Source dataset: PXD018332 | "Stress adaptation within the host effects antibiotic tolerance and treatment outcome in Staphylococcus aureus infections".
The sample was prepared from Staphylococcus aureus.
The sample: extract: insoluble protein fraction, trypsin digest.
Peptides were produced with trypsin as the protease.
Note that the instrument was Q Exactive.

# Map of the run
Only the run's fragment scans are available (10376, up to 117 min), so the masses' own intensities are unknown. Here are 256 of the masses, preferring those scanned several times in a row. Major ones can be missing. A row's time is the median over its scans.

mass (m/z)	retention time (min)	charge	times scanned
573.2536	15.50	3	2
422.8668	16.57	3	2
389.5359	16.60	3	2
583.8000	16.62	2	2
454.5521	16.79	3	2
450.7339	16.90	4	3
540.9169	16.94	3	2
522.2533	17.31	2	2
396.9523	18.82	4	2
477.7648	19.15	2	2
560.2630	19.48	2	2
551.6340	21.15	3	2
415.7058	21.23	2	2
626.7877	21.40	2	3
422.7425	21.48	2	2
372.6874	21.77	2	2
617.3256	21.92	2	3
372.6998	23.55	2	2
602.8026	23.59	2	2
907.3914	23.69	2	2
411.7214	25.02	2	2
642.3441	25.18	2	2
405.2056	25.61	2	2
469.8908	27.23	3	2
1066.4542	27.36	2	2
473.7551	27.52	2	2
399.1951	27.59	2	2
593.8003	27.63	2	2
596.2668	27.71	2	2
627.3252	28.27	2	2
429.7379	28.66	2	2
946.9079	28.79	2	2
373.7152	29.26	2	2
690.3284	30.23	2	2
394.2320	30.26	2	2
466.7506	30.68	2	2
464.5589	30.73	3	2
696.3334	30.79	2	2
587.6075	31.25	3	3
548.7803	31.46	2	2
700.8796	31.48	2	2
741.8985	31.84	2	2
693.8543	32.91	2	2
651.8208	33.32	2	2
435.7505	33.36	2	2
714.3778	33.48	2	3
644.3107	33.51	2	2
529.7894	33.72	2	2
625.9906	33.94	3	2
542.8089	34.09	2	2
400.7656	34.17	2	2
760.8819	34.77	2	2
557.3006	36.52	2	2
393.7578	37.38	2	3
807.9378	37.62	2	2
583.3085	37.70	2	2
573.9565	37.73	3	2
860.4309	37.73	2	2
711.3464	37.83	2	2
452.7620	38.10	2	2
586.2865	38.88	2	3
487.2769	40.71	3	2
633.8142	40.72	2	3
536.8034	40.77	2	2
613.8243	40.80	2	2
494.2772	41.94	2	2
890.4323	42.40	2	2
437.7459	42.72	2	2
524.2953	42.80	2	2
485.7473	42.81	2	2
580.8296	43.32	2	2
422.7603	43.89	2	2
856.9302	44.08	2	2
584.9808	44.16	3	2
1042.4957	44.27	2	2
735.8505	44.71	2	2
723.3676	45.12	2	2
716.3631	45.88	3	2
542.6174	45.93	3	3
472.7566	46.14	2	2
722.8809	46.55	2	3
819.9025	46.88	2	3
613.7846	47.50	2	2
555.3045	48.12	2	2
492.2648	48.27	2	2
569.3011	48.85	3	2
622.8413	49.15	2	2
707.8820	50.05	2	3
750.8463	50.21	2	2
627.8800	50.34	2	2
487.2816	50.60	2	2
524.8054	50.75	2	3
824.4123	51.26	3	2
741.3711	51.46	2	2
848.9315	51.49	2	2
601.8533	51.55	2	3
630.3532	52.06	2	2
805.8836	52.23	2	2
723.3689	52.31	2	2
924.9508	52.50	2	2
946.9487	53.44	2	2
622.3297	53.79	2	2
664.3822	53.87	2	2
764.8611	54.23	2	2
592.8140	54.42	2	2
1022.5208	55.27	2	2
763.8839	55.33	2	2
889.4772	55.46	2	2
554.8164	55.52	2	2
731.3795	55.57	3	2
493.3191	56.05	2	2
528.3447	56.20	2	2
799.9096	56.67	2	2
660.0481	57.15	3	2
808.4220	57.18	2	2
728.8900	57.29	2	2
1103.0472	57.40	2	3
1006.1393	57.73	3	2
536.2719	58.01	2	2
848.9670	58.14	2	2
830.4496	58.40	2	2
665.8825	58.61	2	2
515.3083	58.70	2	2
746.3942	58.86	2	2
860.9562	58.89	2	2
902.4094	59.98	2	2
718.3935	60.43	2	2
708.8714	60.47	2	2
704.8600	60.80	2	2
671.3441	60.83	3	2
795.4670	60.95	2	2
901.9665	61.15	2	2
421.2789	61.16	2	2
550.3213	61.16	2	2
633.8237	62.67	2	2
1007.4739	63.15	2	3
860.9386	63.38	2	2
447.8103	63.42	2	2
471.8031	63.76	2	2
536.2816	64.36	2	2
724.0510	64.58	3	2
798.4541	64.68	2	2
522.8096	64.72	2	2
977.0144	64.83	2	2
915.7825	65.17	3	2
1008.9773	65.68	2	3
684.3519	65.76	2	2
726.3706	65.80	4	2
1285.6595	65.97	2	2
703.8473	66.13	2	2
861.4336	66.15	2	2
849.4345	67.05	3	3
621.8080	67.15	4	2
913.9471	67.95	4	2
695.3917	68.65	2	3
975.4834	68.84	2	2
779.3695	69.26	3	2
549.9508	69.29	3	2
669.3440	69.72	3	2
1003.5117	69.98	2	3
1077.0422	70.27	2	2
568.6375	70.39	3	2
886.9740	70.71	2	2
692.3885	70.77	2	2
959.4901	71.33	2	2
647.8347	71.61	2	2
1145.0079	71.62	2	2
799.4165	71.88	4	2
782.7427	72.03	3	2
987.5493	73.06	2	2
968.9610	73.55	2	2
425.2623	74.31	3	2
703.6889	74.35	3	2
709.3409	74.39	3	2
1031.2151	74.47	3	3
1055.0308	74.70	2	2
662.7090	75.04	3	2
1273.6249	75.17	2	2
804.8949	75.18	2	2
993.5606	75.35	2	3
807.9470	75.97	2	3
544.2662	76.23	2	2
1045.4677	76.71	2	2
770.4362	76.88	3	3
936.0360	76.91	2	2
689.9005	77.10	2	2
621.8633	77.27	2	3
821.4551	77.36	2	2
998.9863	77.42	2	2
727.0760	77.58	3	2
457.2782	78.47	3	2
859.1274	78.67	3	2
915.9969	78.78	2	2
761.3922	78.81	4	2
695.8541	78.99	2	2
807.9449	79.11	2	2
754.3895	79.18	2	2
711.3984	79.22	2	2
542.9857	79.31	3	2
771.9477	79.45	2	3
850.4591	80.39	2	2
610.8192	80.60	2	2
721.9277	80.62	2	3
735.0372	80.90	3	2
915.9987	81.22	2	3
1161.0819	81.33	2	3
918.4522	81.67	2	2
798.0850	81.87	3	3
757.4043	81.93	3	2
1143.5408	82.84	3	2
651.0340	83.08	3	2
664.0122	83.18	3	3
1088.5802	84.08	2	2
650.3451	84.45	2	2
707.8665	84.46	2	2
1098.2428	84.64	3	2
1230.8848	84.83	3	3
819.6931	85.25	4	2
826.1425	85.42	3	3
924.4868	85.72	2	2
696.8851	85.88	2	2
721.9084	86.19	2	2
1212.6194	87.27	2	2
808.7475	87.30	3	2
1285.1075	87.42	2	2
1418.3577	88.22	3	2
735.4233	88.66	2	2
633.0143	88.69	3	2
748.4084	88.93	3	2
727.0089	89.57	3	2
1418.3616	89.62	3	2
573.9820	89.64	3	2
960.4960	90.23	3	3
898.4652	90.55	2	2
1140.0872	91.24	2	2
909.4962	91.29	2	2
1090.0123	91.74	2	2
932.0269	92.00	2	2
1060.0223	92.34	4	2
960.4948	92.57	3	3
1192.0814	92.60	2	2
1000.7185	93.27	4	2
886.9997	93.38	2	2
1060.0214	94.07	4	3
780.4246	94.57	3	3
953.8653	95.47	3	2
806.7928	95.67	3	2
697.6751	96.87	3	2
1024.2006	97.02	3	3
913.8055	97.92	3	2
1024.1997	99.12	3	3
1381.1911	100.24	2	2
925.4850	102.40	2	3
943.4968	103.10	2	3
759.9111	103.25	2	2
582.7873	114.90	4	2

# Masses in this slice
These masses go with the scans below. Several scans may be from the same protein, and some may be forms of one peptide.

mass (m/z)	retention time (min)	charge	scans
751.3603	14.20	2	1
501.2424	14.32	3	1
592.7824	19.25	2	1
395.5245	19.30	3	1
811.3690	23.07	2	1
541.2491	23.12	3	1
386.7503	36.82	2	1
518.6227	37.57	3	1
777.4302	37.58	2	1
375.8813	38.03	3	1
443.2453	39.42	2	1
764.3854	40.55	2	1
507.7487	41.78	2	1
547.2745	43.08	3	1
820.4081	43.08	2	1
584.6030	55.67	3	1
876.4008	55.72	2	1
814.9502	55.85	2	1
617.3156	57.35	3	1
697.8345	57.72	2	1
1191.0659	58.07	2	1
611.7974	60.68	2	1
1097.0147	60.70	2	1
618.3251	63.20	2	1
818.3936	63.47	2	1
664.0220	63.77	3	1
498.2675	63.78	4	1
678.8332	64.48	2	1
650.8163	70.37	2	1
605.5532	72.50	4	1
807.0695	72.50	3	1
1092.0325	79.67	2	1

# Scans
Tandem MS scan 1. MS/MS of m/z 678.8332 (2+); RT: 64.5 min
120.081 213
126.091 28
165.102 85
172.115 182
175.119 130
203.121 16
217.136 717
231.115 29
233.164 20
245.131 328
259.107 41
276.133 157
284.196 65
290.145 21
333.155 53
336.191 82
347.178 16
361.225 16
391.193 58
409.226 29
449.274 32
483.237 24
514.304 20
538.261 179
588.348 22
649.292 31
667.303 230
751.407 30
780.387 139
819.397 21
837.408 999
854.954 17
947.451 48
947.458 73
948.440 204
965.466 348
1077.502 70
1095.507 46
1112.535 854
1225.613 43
Ions assigned:
120.081,imm F
175.119,y1
217.136,a2
245.131,b2
276.133,internal FQ
290.145,y2
333.155,internal FQG
391.193,y3
483.237,y8++
538.261,y4
649.292,y5-H2O
667.303,y5
780.387,y6
819.397,b7
837.408,y7
947.458,y8-H2O
948.440,y8-NH3
965.466,y8
1095.507,y9-NH3
1112.535,y9
1225.613,y10
Best hit: MIFQGLEFTDR 99%
Protein: Valine--tRNA ligase (valS, Q99TJ8)

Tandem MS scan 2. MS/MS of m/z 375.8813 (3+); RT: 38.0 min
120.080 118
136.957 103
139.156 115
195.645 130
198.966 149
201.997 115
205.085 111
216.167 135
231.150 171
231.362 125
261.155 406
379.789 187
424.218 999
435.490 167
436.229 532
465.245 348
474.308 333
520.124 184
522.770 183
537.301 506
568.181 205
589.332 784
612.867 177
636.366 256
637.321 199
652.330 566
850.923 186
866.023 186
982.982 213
Ions assigned:
120.080,imm F
261.155,y2
424.218,y3
474.308,b4
537.301,y4
589.332,b5
652.330,y5
Best hit: KVFVDLYNK 99%
Protein: Valine--tRNA ligase (valS, Q99TJ8)

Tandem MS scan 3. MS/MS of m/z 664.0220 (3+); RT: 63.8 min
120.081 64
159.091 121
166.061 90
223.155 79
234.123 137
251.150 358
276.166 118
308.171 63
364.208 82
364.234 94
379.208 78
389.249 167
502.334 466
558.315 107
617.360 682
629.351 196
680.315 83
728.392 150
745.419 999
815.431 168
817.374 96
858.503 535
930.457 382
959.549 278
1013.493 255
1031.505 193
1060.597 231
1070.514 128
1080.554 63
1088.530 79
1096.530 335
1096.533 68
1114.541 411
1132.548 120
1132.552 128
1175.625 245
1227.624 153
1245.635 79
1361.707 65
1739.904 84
Ions assigned:
159.091,imm W
223.155,a2
251.150,b2
276.166,y2
308.171,internal HLG
364.208,y6-H2O++
364.234,b3
379.208,internal LGHA
389.249,y3
502.334,y4
558.315,b5
617.360,y5
629.351,b6
728.392,y6-NH3
745.419,y6
815.431,b7
858.503,y7
930.457,b8
959.549,y8
1013.493,b9-H2O
1031.505,b9
1060.597,y9
1114.541,b10-H2O
1132.552,b10
1175.625,y10
1227.624,b11-H2O
1245.635,b11
1361.707,y11
1739.904,y15
Best hit: LHLGHAWDTTLQDIITR 99%
Protein: Valine--tRNA ligase (valS, Q99TJ8)

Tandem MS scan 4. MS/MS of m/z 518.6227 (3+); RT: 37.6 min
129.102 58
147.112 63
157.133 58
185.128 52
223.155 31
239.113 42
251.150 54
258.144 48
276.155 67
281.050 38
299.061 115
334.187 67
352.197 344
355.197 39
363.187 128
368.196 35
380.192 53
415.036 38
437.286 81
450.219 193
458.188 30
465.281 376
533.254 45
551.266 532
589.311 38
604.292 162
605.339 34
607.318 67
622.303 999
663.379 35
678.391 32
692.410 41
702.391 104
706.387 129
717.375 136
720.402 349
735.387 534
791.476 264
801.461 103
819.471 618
Ions assigned:
129.102,y1-H2O
147.112,y1
157.133,internal IA-CO
185.128,internal IA
223.155,internal HL-CO
239.113,internal TH
251.150,internal HL
258.144,y2-H2O
276.155,y2
334.187,b3-H2O
352.197,b3
355.197,internal PTGV
363.187,y3
368.196,y7++
437.286,a4
450.219,y4
465.281,b4
533.254,y5-H2O
551.266,y5
604.292,y6-H2O
622.303,y6
663.379,b6
692.410,a7
702.391,b7-H2O
717.375,y7-H2O
720.402,b7
735.387,y7
791.476,a8
801.461,b8-H2O
819.471,b8
Best hit: ITHLPTGVIATSSEK 99%
Protein: Peptide chain release factor 1 (prfA, P66018)

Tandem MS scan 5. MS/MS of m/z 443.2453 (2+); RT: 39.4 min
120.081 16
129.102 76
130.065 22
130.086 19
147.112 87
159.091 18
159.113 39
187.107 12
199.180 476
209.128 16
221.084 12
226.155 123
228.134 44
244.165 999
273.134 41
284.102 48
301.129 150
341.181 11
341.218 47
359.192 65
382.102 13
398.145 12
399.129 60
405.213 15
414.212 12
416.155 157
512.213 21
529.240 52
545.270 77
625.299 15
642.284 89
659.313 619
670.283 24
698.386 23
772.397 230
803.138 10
Ions assigned:
129.102,y1-H2O
130.086,y1-NH3
147.112,y1
159.091,imm W
199.180,a2
226.155,y2-H2O
228.134,internal IN
244.165,y2
273.134,internal NW-CO
301.129,internal NW
341.181,y3-H2O
341.218,b3
359.192,y3
414.212,internal INW
416.155,internal NWD
529.240,internal INWD
545.270,y4
625.299,b5-NH3
642.284,y5-NH3
659.313,y5
772.397,y6
Best hit: IINWDPK 99%
Protein: Valine--tRNA ligase (valS, Q99TJ8)

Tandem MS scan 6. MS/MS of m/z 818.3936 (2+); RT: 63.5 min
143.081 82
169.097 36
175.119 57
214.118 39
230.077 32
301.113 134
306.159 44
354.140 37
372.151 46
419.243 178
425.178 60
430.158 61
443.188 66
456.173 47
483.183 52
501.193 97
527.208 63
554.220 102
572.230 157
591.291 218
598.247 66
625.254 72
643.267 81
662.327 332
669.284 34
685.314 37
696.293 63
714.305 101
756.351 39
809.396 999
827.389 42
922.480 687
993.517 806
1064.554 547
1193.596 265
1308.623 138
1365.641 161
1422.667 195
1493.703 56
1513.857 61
Ions assigned:
143.081,b2
175.119,y1
214.118,b3
230.077,internal GGD
301.113,internal AGGD
306.159,y2
419.243,y3
425.178,b6-H2O
443.188,b6
554.220,b7-H2O
572.230,b7
591.291,y5
625.254,b8-H2O
643.267,b8
662.327,y6
696.293,b9-H2O
714.305,b9
809.396,y7
827.389,b10
922.480,y8
993.517,y9
1064.554,y10
1193.596,y11
1308.623,y12
1365.641,y13
1422.667,y14
1493.703,y15
Best hit: AAAGGDEAAIFAGDLMR 99%
Protein: Peptide chain release factor 1 (prfA, P66018)

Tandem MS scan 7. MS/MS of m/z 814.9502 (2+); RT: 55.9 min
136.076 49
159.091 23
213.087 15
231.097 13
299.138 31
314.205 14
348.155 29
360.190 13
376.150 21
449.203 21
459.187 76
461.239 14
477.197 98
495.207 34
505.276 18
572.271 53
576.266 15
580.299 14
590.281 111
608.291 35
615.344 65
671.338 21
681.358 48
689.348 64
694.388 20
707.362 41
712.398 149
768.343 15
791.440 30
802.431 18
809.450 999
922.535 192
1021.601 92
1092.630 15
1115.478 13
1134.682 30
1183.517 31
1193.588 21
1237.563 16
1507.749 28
Ions assigned:
136.076,imm Y
213.087,b2-H2O
231.097,b2
314.205,internal TIV
376.150,b3-H2O
477.197,b4-H2O
495.207,b4
505.276,internal PPPNV
580.299,a5
590.281,b5-H2O
608.291,b5
615.344,y6
689.348,b6-H2O
694.388,y7-H2O
707.362,b6
712.398,y7
791.440,y8-H2O
802.431,b7-H2O
809.450,y8
922.535,y9
1021.601,y10
1134.682,y11
Best hit: ETYTIVIPPPNVTGK 99%
Protein: Valine--tRNA ligase (valS, Q99TJ8)

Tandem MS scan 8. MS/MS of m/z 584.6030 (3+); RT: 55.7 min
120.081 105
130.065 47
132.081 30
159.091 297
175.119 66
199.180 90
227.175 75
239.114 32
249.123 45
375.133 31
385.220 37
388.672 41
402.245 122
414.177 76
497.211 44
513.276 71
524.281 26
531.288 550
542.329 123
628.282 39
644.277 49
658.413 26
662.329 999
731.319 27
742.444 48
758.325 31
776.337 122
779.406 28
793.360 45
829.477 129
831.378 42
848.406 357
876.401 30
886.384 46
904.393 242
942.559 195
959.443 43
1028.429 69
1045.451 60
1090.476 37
Ions assigned:
120.081,imm F
159.091,imm W
175.119,y1
239.114,internal HT
249.123,a2
375.133,internal MEN
385.220,y3-NH3
388.672,b6++
402.245,y3
414.177,b3
497.211,b4-H2O
513.276,y4-H2O
531.288,y4
644.277,b5-H2O
662.329,y5
758.325,b6-H2O
776.337,b6
831.378,y6-NH3
848.406,y6
876.401,precursor++
886.384,b7-H2O
904.393,b7
959.443,y7-NH3
1090.476,b8
Best hit: FEHTFNQWMENIR 99%
Protein: Valine--tRNA ligase (valS, Q99TJ8)

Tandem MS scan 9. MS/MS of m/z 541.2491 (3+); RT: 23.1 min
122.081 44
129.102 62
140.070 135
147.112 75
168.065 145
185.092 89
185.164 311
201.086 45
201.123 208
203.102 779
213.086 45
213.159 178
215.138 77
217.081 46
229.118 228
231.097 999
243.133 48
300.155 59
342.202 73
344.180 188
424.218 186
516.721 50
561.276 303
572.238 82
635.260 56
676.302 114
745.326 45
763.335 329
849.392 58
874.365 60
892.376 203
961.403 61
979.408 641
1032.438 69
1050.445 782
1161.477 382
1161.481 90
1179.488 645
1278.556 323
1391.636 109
Ions assigned:
129.102,y1-H2O
147.112,y1
185.164,internal IV-CO
201.086,internal EA
201.123,internal VE-CO
203.102,a2
213.086,b2-H2O
213.159,internal IV
215.138,internal EI-CO
217.081,internal SE
229.118,internal VE
231.097,b2
243.133,internal EI
300.155,internal VEA
342.202,internal EIV
344.180,b3
424.218,y4
516.721,y10-H2O++
561.276,y5
676.302,y6
745.326,y7-H2O
763.335,y7
874.365,y8-H2O
892.376,y8
961.403,y9-H2O
979.408,y9
1032.438,y10-H2O
1050.445,y10
1161.481,y11-H2O
1179.488,y11
1278.556,y12
1391.636,y13
Best hit: TEIVEASESDHGGYK 99%
Protein: Peptide chain release factor 1 (prfA, P66018)

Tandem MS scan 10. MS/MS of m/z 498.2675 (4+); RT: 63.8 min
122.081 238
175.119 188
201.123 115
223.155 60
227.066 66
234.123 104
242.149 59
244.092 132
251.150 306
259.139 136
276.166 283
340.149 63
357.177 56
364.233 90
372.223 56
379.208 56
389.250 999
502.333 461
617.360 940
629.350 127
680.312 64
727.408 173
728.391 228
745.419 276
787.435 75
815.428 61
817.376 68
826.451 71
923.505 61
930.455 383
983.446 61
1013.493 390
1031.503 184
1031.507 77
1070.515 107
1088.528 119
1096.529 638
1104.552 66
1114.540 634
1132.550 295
The same neutral mass as scan 3, at another charge and at about the same time. Shared peaks include scan 3's b8, b9, b10, y2, y3, y4, y5 and y6.
Ions assigned:
175.119,y1
223.155,a2
242.149,internal LQ
244.092,internal QD
251.150,b2
259.139,y2-NH3
276.166,y2
357.177,internal LQD
364.233,b3
372.223,y3-NH3
379.208,internal LGHA
389.250,y3
502.333,y4
617.360,y5
629.350,b6
727.408,y6-H2O
728.391,y6-NH3
745.419,y6
787.435,a7
815.428,b7
930.455,b8
1013.493,b9-H2O
1031.507,b9
1104.552,a10
1114.540,b10-H2O
1132.550,b10
Best hit: LHLGHAWDTTLQDIITR 99%
Protein: Valine--tRNA ligase (valS, Q99TJ8)

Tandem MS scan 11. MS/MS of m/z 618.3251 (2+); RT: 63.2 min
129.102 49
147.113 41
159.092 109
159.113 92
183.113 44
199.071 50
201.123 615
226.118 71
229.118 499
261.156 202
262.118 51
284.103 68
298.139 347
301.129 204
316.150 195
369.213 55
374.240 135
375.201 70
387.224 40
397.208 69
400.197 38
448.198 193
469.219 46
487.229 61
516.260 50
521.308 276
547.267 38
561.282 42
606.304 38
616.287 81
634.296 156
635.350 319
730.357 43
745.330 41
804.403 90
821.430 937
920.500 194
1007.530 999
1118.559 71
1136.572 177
Ions assigned:
129.102,y1-H2O
147.113,y1
159.092,imm W
201.123,a2
229.118,b2
261.156,y2
262.118,internal NF
298.139,b3-H2O
301.129,internal WN
316.150,b3
374.240,y3
375.201,internal NFI
397.208,b4-H2O
400.197,internal VWN
448.198,internal WNF
487.229,internal SVWN
521.308,y4
547.267,internal VWNF
561.282,internal WNFI
635.350,y5
804.403,y6-NH3
821.430,y6
920.500,y7
1007.530,y8
1118.559,y9-H2O
1136.572,y9
Best hit: VESVWNFINK 99%
Protein: Valine--tRNA ligase (valS, Q99TJ8)

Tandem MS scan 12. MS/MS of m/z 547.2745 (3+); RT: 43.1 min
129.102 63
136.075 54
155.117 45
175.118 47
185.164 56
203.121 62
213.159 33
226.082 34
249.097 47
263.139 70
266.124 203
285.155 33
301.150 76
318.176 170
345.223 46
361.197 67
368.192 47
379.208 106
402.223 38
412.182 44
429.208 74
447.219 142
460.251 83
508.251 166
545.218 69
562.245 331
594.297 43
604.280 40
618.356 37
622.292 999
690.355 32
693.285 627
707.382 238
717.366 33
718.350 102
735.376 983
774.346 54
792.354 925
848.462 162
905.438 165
Ions assigned:
129.102,y1-H2O
185.164,internal IV-CO
213.159,internal IV
249.097,b2-NH3
266.124,b2
301.150,y3-NH3
318.176,y3
361.197,b3-H2O
368.192,b6++
379.208,b3
429.208,y4-H2O
447.219,y4
508.251,b4
545.218,y5-NH3
562.245,y5
594.297,a5
604.280,b5-H2O
622.292,b5
693.285,y6
707.382,a6
717.366,b6-H2O
718.350,b6-NH3
735.376,b6
774.346,y7-H2O
792.354,y7
848.462,b7
905.438,y8
Best hit: HQLENIIVMDENGK 99%
Protein: Valine--tRNA ligase (valS, Q99TJ8)

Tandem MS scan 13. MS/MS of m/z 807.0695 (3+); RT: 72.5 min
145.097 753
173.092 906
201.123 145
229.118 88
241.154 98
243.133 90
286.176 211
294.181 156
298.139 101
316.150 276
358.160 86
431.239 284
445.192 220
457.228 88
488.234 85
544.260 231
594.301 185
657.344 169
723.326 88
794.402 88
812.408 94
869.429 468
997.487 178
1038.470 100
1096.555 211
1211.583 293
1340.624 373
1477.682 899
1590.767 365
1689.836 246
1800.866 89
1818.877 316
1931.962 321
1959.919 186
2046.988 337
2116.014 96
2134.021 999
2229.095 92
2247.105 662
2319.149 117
Ions assigned:
145.097,a2
173.092,b2
201.123,internal LS
229.118,internal DI
243.133,internal IE
286.176,b3
294.181,y2
298.139,internal LSD-H2O
316.150,internal LSD
358.160,internal DIE
431.239,y3
445.192,internal SDIE
457.228,internal DIEV
488.234,b5
594.301,y4
812.408,y6
869.429,y7
997.487,y8
1096.555,y9
1211.583,y10
1340.624,y11
1477.682,y12
1590.767,y13
1689.836,y14
1800.866,y15-H2O
1818.877,y15
1931.962,y16
2046.988,y17
2116.014,y18-H2O
2134.021,y18
2229.095,y19-H2O
2247.105,y19
Best hit: TALSDIEVIHEDVQGAFYHFK 99%
Protein: Valine--tRNA ligase (valS, Q99TJ8)

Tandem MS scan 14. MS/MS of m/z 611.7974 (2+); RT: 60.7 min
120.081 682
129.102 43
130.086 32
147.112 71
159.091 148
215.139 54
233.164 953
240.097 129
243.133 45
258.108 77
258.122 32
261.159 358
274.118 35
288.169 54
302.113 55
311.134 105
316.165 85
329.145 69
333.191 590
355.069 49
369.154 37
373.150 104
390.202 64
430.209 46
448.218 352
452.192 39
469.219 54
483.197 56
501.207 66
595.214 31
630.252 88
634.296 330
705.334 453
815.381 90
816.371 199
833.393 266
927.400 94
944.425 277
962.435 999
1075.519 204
Ions assigned:
120.081,imm F
129.102,y1-H2O
130.086,y1-NH3
147.112,y1
159.091,imm W
215.139,internal LE-CO
233.164,a2
240.097,internal EQ-H2O
243.133,internal LE
258.108,internal EQ
258.122,internal AW
261.159,b2
274.118,internal WD-CO
302.113,internal WD
311.134,internal EQA-H2O
316.165,y2-NH3
329.145,internal EQA
333.191,y2
373.150,internal AWD
390.202,b3
430.209,y3-H2O
448.218,y3
501.207,internal QAWD
634.296,y4
705.334,y5
815.381,y6-H2O
816.371,y6-NH3
833.393,y6
944.425,y7-H2O
962.435,y7
1075.519,y8
Best hit: FLEQAWDWK 99%
Protein: Valine--tRNA ligase (valS, Q99TJ8)

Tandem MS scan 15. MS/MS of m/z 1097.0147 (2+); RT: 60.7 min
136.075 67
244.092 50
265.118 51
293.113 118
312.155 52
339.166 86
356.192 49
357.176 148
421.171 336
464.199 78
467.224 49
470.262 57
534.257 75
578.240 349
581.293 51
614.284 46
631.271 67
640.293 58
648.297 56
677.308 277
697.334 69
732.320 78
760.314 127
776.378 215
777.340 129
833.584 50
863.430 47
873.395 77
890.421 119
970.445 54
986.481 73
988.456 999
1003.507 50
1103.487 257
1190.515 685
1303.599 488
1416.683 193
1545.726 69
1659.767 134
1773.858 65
Ions assigned:
136.075,imm Y
244.092,internal NE
265.118,a2
293.113,b2
312.155,internal PDV
339.166,internal LNE-H2O
356.192,internal QLN
357.176,internal LNE
421.171,b3
464.199,y4
470.262,internal LNEL
534.257,b4
578.240,y5
631.271,b5-NH3
640.293,internal PDVVND
648.297,b5
677.308,y6
760.314,b6-NH3
776.378,y7
777.340,b6
873.395,b7-NH3
890.421,b7
970.445,y9-H2O
986.481,b8-NH3
988.456,y9
1003.507,b8
1103.487,y10
1190.515,y11
1303.599,y12
1416.683,y13
1545.726,y14
1659.767,y15
Best hit: YEQLNELLSDPDVVNDSDK 99%
Protein: Peptide chain release factor 1 (prfA, P66018)

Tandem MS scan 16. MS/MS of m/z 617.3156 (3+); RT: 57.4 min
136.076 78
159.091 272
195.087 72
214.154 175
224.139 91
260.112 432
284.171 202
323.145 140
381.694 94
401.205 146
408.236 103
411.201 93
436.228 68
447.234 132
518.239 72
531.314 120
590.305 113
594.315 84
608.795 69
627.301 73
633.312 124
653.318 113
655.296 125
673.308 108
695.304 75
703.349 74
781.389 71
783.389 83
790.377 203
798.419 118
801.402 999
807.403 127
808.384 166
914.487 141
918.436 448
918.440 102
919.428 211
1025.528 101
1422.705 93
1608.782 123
Ions assigned:
136.076,imm Y
159.091,imm W
195.087,internal GH
214.154,a2
224.139,b2-H2O
284.171,y2
323.145,internal GHQ
401.205,y6++
411.201,b3-NH3
436.228,internal GHQI
447.234,y3
518.239,internal PAWY
590.305,y9++
633.312,y4
653.318,b5-H2O
655.296,internal PAWYH
703.349,y11-NH3++
790.377,b6-H2O
801.402,y6
808.384,b6
914.487,y7
918.436,b7-H2O
919.428,b7-NH3
1422.705,y11
1608.782,y12
Best hit: QLWWGHQIPAWYHK 99%
Protein: Valine--tRNA ligase (valS, Q99TJ8)

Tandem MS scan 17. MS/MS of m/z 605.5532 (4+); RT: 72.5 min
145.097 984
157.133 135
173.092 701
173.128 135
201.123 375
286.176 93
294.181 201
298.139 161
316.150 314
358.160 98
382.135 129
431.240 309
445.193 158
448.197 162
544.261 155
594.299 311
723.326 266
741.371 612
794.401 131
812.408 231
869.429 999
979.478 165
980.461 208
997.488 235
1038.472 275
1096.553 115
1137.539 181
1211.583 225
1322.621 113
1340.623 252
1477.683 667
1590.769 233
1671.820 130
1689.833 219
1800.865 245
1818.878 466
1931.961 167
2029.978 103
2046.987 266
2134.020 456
Same neutral mass as scan 13, at another charge and at about the same time. Shared peaks include scan 13's y11, y12, y13, y14, y15, y16, y17 and y18.
Ions assigned:
145.097,a2
173.092,b2
173.128,internal LS-CO
201.123,internal LS
286.176,b3
294.181,y2
298.139,internal LSD-H2O
316.150,internal LSD
358.160,internal DIE
382.135,internal HED
431.240,y3
445.193,internal SDIE
448.197,internal FYH
594.299,y4
741.371,y5
812.408,y6
869.429,y7
980.461,y8-NH3
997.488,y8
1096.553,y9
1211.583,y10
1322.621,y11-H2O
1340.623,y11
1477.683,y12
1590.769,y13
1671.820,y14-H2O
1689.833,y14
1800.865,y15-H2O
1818.878,y15
1931.961,y16
2029.978,y17-NH3
2046.987,y17
2134.020,y18
Best hit: TALSDIEVIHEDVQGAFYHFK 99%
Protein: Valine--tRNA ligase (valS, Q99TJ8)

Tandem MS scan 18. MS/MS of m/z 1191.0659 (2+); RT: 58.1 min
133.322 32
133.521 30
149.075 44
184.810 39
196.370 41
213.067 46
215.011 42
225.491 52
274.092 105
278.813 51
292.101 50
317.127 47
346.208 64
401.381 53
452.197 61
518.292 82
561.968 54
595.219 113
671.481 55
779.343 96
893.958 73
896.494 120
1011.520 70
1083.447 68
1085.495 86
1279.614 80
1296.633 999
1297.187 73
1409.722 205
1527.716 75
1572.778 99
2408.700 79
Ions assigned:
317.127,b3
346.208,y3
518.292,y5
595.219,b5
893.958,y17++
896.494,y9
1011.520,y10
1085.495,b9
1279.614,y13-NH3
1296.633,y13
1409.722,y14
1572.778,y15
Best hit: MQGYDTLYLPGMDHAGIATQAK 90%
Protein: Valine--tRNA ligase (valS, Q99TJ8)

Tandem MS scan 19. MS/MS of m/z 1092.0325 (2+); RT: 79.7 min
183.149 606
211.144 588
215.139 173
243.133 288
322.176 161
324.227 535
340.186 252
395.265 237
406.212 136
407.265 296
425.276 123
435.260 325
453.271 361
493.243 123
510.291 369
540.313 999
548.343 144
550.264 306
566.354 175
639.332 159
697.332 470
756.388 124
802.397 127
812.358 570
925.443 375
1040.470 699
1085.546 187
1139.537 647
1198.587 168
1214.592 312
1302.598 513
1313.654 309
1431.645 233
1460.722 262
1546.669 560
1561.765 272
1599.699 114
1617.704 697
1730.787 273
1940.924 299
Ions assigned:
183.149,internal LP-CO
211.144,internal LP
215.139,a2
243.133,b2
322.176,b3-H2O
324.227,internal LPI
340.186,b3
395.265,internal PILA
406.212,y4
425.276,a4
435.260,b4-H2O
453.271,b4
493.243,y5
510.291,internal PILAD
548.343,b5-H2O
550.264,y6
566.354,b5
639.332,internal PILADE
697.332,y7
812.358,y8
925.443,y9
1040.470,y10
1139.537,y11
1302.598,y12
1431.645,y13
1546.669,y14
1599.699,y15-H2O
1617.704,y15
1730.787,y16
1940.924,y18
Best hit: ELPILADEYVDIDFGSGAMK 99%
Protein: Valine--tRNA ligase (valS, Q99TJ8)

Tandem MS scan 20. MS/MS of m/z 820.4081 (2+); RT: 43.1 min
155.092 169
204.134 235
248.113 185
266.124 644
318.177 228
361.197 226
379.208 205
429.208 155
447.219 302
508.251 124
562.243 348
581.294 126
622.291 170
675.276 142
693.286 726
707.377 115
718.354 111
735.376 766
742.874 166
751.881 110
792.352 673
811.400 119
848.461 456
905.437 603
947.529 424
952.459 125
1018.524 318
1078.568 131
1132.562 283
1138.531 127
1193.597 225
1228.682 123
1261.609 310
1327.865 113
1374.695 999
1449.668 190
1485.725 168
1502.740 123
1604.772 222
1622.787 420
The same neutral mass as scan 12, at another charge and at about the same time. The peaks in common include that scan's b6, b7, y3, y4, y5, y6, y7 and y8.
Ions assigned:
204.134,y2
248.113,b2-H2O
266.124,b2
318.177,y3
361.197,b3-H2O
379.208,b3
429.208,y4-H2O
447.219,y4
508.251,b4
562.243,y5
622.291,b5
675.276,y6-H2O
693.286,y6
707.377,a6
718.354,b6-NH3
735.376,b6
742.874,y13-H2O++
751.881,y13++
792.352,y7
811.400,precursor-H2O++
848.461,b7
905.437,y8
947.529,b8
1018.524,y9
1078.568,b9
1132.562,y10
1193.597,b10
1261.609,y11
1374.695,y12
1485.725,y13-NH3
1502.740,y13
Best hit: HQLENIIVMDENGK 99%
Protein: Valine--tRNA ligase (valS, Q99TJ8)

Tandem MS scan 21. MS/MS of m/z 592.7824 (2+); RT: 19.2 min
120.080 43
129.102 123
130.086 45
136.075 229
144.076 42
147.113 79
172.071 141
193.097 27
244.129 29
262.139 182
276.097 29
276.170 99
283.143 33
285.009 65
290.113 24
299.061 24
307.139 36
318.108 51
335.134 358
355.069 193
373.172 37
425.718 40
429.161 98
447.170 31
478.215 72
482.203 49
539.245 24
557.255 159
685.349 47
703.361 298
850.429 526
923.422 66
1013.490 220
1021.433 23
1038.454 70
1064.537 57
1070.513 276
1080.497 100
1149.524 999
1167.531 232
Ions assigned:
120.080,imm F
129.102,y1-H2O
130.086,y1-NH3
136.075,imm Y
144.076,a2
147.113,y1
172.071,b2
244.129,y2-H2O
262.139,y2
276.170,internal FK
307.139,a3
318.108,b3-NH3
335.134,b3
373.172,y3-H2O
425.718,y7++
429.161,internal PSED
478.215,y4
482.203,b4
557.255,y5-H2O
685.349,y6-H2O
703.361,y6
850.429,y7
923.422,b8
1013.490,y8
1021.433,b9-NH3
1038.454,b9
1070.513,y9
Best hit: NGYFKPSEDK 99%
Protein: Valine--tRNA ligase (valS, Q99TJ8)

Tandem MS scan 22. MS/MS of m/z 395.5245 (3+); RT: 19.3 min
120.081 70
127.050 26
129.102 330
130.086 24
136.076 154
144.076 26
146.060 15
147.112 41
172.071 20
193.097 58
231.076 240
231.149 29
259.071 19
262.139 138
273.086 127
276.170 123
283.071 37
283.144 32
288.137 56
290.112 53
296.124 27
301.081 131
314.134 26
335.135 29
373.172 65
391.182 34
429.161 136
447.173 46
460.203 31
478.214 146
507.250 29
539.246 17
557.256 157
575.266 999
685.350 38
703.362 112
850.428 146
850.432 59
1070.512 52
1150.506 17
Same neutral mass as scan 21, in a different charge state and at about the same time. The peaks in common include scan 21's b2, b3, y1, y2, y4, y6, y7 and y9.
Ions assigned:
120.081,imm F
129.102,y1-H2O
130.086,y1-NH3
136.076,imm Y
144.076,a2
147.112,y1
172.071,b2
262.139,y2
276.170,internal FK
288.137,y5++
296.124,internal PSE-H2O
314.134,internal PSE
335.135,b3
373.172,y3-H2O
391.182,y3
429.161,internal PSED
460.203,y4-H2O
478.214,y4
507.250,y8++
557.256,y5-H2O
575.266,y5
685.350,y6-H2O
703.362,y6
850.432,y7
1070.512,y9
Best hit: NGYFKPSEDK 99%
Protein: Valine--tRNA ligase (valS, Q99TJ8)

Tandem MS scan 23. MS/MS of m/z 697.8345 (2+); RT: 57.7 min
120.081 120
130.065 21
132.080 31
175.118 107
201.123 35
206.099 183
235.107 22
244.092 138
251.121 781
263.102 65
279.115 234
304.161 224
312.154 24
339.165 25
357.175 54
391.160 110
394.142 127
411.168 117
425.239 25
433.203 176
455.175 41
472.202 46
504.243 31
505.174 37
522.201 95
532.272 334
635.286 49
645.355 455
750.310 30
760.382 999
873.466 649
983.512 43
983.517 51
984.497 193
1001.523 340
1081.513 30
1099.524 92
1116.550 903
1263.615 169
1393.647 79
Ions assigned:
120.081,imm F
175.118,y1
235.107,internal FD-CO
244.092,internal DQ
251.121,a2
263.102,internal FD
279.115,b2
304.161,y2
357.175,internal DQL
391.160,internal FDQ
394.142,b3
433.203,y3
472.202,internal DQLD
504.243,internal FDQL
505.174,b4-NH3
522.201,b4
532.272,y4
635.286,b5
645.355,y5
750.310,b6
760.382,y6
873.466,y7
983.517,y8-H2O
984.497,y8-NH3
1001.523,y8
1099.524,y9-NH3
1116.550,y9
1263.615,y10
Best hit: MFDQLDIVEER 99%
Protein: Peptide chain release factor 1 (prfA, P66018)

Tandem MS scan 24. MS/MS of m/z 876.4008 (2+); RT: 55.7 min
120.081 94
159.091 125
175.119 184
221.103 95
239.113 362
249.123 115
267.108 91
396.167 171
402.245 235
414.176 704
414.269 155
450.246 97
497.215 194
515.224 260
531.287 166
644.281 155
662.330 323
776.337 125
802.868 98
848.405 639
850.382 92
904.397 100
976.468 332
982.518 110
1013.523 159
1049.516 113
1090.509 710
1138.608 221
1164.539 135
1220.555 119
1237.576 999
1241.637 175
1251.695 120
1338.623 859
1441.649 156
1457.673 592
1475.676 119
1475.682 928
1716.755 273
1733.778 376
The same neutral mass as scan 8, in a different charge state and at about the same time. Shared peaks include scan 8's b3, b6, b7, y1, y3, y4, y5 and y6.
Ions assigned:
120.081,imm F
159.091,imm W
175.119,y1
221.103,internal HT-H2O
239.113,internal HT
249.123,a2
267.108,internal EH
396.167,b3-H2O
402.245,y3
414.176,b3
497.215,b4-H2O
515.224,b4
531.287,y4
644.281,b5-H2O
662.330,y5
776.337,b6
802.868,y12++
848.405,y6
904.397,b7
976.468,y7
1090.509,y8
1220.555,y9-NH3
1237.576,y9
1338.623,y10
1457.673,y11-H2O
1475.682,y11
Best hit: FEHTFNQWMENIR 99%
Protein: Valine--tRNA ligase (valS, Q99TJ8)

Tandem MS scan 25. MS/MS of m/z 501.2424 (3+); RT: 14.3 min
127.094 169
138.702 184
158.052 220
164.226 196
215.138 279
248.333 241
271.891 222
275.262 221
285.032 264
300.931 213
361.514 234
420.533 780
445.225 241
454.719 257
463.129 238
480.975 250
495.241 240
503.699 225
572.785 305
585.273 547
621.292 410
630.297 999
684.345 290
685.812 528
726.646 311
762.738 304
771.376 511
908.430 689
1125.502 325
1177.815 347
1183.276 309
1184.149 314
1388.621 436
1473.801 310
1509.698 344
Ions assigned:
215.138,a2
420.533,y11+++
454.719,y8++
495.241,precursor-H2O+++
572.785,y10++
585.273,y5
621.292,y11-H2O++
630.297,y11++
684.345,y6
685.812,y12-H2O++
771.376,y7
908.430,y8
1388.621,y12
Best hit: IEDHVHSVGHSER 99%
Protein: Valine--tRNA ligase (valS, Q99TJ8)

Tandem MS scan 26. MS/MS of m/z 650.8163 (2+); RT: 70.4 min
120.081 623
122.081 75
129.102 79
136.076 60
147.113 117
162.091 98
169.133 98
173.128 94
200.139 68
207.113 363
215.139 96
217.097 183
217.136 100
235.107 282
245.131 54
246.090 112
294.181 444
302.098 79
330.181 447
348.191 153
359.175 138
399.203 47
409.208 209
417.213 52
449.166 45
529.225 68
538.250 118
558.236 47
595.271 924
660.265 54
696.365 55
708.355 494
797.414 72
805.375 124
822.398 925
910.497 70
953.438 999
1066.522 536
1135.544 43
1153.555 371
Ions assigned:
120.081,imm F
129.102,y1-H2O
147.113,y1
207.113,a2
217.097,b2-H2O
217.136,internal LM-CO
235.107,b2
245.131,internal LM
246.090,internal MN
294.181,y2
302.098,internal GED
330.181,b3-H2O
348.191,b3
359.175,internal LMN
409.208,y3
449.166,internal GEDF
538.250,y4
595.271,y5
708.355,y6
805.375,y7-NH3
822.398,y7
953.438,y8
1066.522,y9
1135.544,y10-H2O
1153.555,y10
Best hit: FSLMNIGEDFK 99%
Protein: Valine--tRNA ligase (valS, Q99TJ8)

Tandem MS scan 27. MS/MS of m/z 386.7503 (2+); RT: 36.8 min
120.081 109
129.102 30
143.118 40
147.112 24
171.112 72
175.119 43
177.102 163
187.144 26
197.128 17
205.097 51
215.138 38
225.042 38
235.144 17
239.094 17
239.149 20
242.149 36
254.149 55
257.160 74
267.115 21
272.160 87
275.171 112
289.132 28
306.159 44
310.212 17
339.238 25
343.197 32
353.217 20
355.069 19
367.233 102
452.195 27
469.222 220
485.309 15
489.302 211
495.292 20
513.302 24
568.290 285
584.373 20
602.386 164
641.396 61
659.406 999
Ions assigned:
129.102,y1-H2O
143.118,a2
147.112,y1
171.112,b2
187.144,internal LT-CO
197.128,internal LT-H2O
215.138,internal LT
242.149,internal LQ
254.149,internal GLT-H2O
257.160,y2-H2O
272.160,internal GLT
275.171,y2
343.197,internal TLQ
367.233,b4-H2O
489.302,y4
584.373,y5-H2O
602.386,y5
641.396,y6-H2O
659.406,y6
Best hit: IGLTLQK 99%
Protein: Peptide chain release factor 1 (prfA, P66018)

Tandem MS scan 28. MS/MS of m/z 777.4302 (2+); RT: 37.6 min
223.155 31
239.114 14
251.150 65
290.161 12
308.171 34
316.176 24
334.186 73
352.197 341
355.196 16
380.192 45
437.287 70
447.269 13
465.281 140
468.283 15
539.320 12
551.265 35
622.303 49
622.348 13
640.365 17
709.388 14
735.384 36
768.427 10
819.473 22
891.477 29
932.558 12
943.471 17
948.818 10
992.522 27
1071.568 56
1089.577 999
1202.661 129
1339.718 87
The same neutral mass as scan 4, in a different charge state and at about the same time. Shared peaks include that scan's b3, b4, b8, y5, y6 and y7.
Ions assigned:
223.155,internal HL-CO
239.114,internal TH
251.150,internal HL
334.186,b3-H2O
352.197,b3
355.196,internal PTGV
437.287,a4
447.269,b4-H2O
465.281,b4
468.283,internal PTGVI
539.320,internal PTGVIA
551.265,y5
622.303,y6
735.384,y7
768.427,precursor-H2O++
819.473,b8
891.477,y9
932.558,b9
992.522,y10
1071.568,y11-H2O
1089.577,y11
1202.661,y12
1339.718,y13
Best hit: ITHLPTGVIATSSEK 99%
Protein: Peptide chain release factor 1 (prfA, P66018)

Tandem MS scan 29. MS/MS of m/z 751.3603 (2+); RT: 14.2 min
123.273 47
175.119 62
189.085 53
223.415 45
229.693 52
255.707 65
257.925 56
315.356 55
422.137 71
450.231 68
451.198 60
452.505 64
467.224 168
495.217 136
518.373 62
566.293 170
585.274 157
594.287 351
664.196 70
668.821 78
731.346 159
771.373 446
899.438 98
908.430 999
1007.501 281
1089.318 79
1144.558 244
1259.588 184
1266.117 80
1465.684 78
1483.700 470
Same neutral mass as scan 25, in a different charge state and at about the same time. Recurring here: that scan's y5, y7 and y8.
Ions assigned:
175.119,y1
467.224,a4
495.217,b4
566.293,a5
585.274,y5
594.287,b5
731.346,b6
771.373,y7
899.438,b8-H2O
908.430,y8
1007.501,y9
1144.558,y10
1259.588,y11
Best hit: IEDHVHSVGHSER 99%
Protein: Valine--tRNA ligase (valS, Q99TJ8)

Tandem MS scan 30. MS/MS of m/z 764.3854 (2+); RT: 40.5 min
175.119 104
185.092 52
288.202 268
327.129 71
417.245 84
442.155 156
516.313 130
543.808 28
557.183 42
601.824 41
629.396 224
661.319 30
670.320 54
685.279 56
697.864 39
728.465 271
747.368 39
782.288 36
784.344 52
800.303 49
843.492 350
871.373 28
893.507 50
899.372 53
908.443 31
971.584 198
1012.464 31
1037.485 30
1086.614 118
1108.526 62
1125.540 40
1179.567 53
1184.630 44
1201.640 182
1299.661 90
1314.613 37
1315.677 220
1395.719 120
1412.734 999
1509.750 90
Ions assigned:
175.119,y1
185.092,a2
288.202,y2
327.129,b3
417.245,y3
442.155,b4
516.313,y4
543.808,y9++
557.183,b5
629.396,y5
685.279,b6
697.864,y12-H2O++
728.465,y6
782.288,b7-H2O
800.303,b7
843.492,y7
871.373,a8
899.372,b8
971.584,y8
1012.464,b9
1086.614,y9
1201.640,y10
1315.677,y11
1395.719,y12-NH3
1412.734,y12
Best hit: DPNDDKDVIVEIR 99%
Protein: Peptide chain release factor 1 (prfA, P66018)

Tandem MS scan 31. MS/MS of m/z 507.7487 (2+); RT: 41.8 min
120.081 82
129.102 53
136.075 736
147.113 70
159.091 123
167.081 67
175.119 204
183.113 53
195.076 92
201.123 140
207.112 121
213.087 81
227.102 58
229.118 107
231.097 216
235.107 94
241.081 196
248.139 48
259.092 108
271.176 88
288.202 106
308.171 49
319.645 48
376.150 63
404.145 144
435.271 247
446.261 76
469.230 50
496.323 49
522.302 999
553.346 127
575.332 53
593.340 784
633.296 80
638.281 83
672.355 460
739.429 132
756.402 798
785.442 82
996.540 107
Ions assigned:
120.081,imm F
136.075,imm Y
175.119,y1
207.112,internal YA-CO
231.097,a2
235.107,internal YA
241.081,b2-H2O
259.092,b2
271.176,y2-NH3
288.202,y2
404.145,b3-H2O
435.271,y3
522.302,y4
575.332,y5-H2O
593.340,y5
756.402,y6
Best hit: EEYASFIR 99%
Protein: Valine--tRNA ligase (valS, Q99TJ8)

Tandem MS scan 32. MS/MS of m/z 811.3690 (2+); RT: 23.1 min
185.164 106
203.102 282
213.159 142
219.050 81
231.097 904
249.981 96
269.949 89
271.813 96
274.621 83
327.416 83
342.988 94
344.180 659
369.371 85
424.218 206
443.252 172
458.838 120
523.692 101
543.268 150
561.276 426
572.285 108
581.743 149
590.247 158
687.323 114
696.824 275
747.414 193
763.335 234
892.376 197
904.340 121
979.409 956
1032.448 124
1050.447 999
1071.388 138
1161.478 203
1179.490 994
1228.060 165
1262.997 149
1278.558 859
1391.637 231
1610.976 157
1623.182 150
Same neutral mass as scan 9, at another charge and at about the same time. Shared peaks include that scan's y5, y7, y8, y9, y10, y11, y12 and y13.
Ions assigned:
185.164,internal IV-CO
203.102,a2
213.159,internal IV
231.097,b2
344.180,b3
424.218,y4
443.252,b4
561.276,y5
572.285,b5
590.247,y11++
687.323,y13-H2O++
763.335,y7
892.376,y8
979.409,y9
1050.447,y10
1161.478,y11-H2O
1179.490,y11
1278.558,y12
1391.637,y13
Best hit: TEIVEASESDHGGYK 99%
Protein: Peptide chain release factor 1 (prfA, P66018)

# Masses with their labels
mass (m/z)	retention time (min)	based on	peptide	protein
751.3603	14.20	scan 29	IEDHVHSVGHSER	valS
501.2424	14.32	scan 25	IEDHVHSVGHSER	valS
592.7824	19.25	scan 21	NGYFKPSEDK	valS
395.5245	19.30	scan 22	NGYFKPSEDK	valS
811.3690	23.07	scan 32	TEIVEASESDHGGYK	prfA
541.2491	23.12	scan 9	TEIVEASESDHGGYK	prfA
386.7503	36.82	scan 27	IGLTLQK	prfA
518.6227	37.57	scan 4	ITHLPTGVIATSSEK	prfA
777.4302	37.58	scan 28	ITHLPTGVIATSSEK	prfA
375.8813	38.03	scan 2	KVFVDLYNK	valS
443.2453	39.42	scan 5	IINWDPK	valS
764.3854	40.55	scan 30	DPNDDKDVIVEIR	prfA
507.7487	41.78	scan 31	EEYASFIR	valS
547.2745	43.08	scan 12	HQLENIIVMDENGK	valS
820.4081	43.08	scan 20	HQLENIIVMDENGK	valS
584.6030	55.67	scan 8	FEHTFNQWMENIR	valS
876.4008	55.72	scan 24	FEHTFNQWMENIR	valS
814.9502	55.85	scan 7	ETYTIVIPPPNVTGK	valS
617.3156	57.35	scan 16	QLWWGHQIPAWYHK	valS
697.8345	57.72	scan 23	MFDQLDIVEER	prfA
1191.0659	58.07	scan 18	MQGYDTLYLPGMDHAGIATQAK	valS
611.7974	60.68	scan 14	FLEQAWDWK	valS
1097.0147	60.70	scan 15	YEQLNELLSDPDVVNDSDK	prfA
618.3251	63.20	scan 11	VESVWNFINK	valS
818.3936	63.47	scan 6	AAAGGDEAAIFAGDLMR	prfA
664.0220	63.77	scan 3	LHLGHAWDTTLQDIITR	valS
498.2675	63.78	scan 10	LHLGHAWDTTLQDIITR	valS
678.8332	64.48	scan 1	MIFQGLEFTDR	valS
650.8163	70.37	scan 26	FSLMNIGEDFK	valS
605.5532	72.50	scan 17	TALSDIEVIHEDVQGAFYHFK	valS
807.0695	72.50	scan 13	TALSDIEVIHEDVQGAFYHFK	valS
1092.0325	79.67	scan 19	ELPILADEYVDIDFGSGAMK	valS

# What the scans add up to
- Scans 1, 2, 3, 5, 7, 8, 10, 11, 12, 13, 14, 16, 17, 18, 19, 20, 21, 22, 24, 25, 26, 29 and 31: 17 peptides of Valine--tRNA ligase (valS, Q99TJ8). These scans cover residues 23-32, 35-66, 70-91, 111-127, 156-164, 173-179, 182-202, 253-272, 288-301, 334-346, 387-399, 406-419, 491-501, 564-573 and 580-590 of its 876 residues.
- Scans 4, 6, 9, 15, 23, 27, 28, 30 and 32: 7 peptides of Peptide chain release factor 1 (prfA, P66018). These scans cover residues 1-30, 103-132, 145-159, 244-258 and 319-325 of its 358 residues.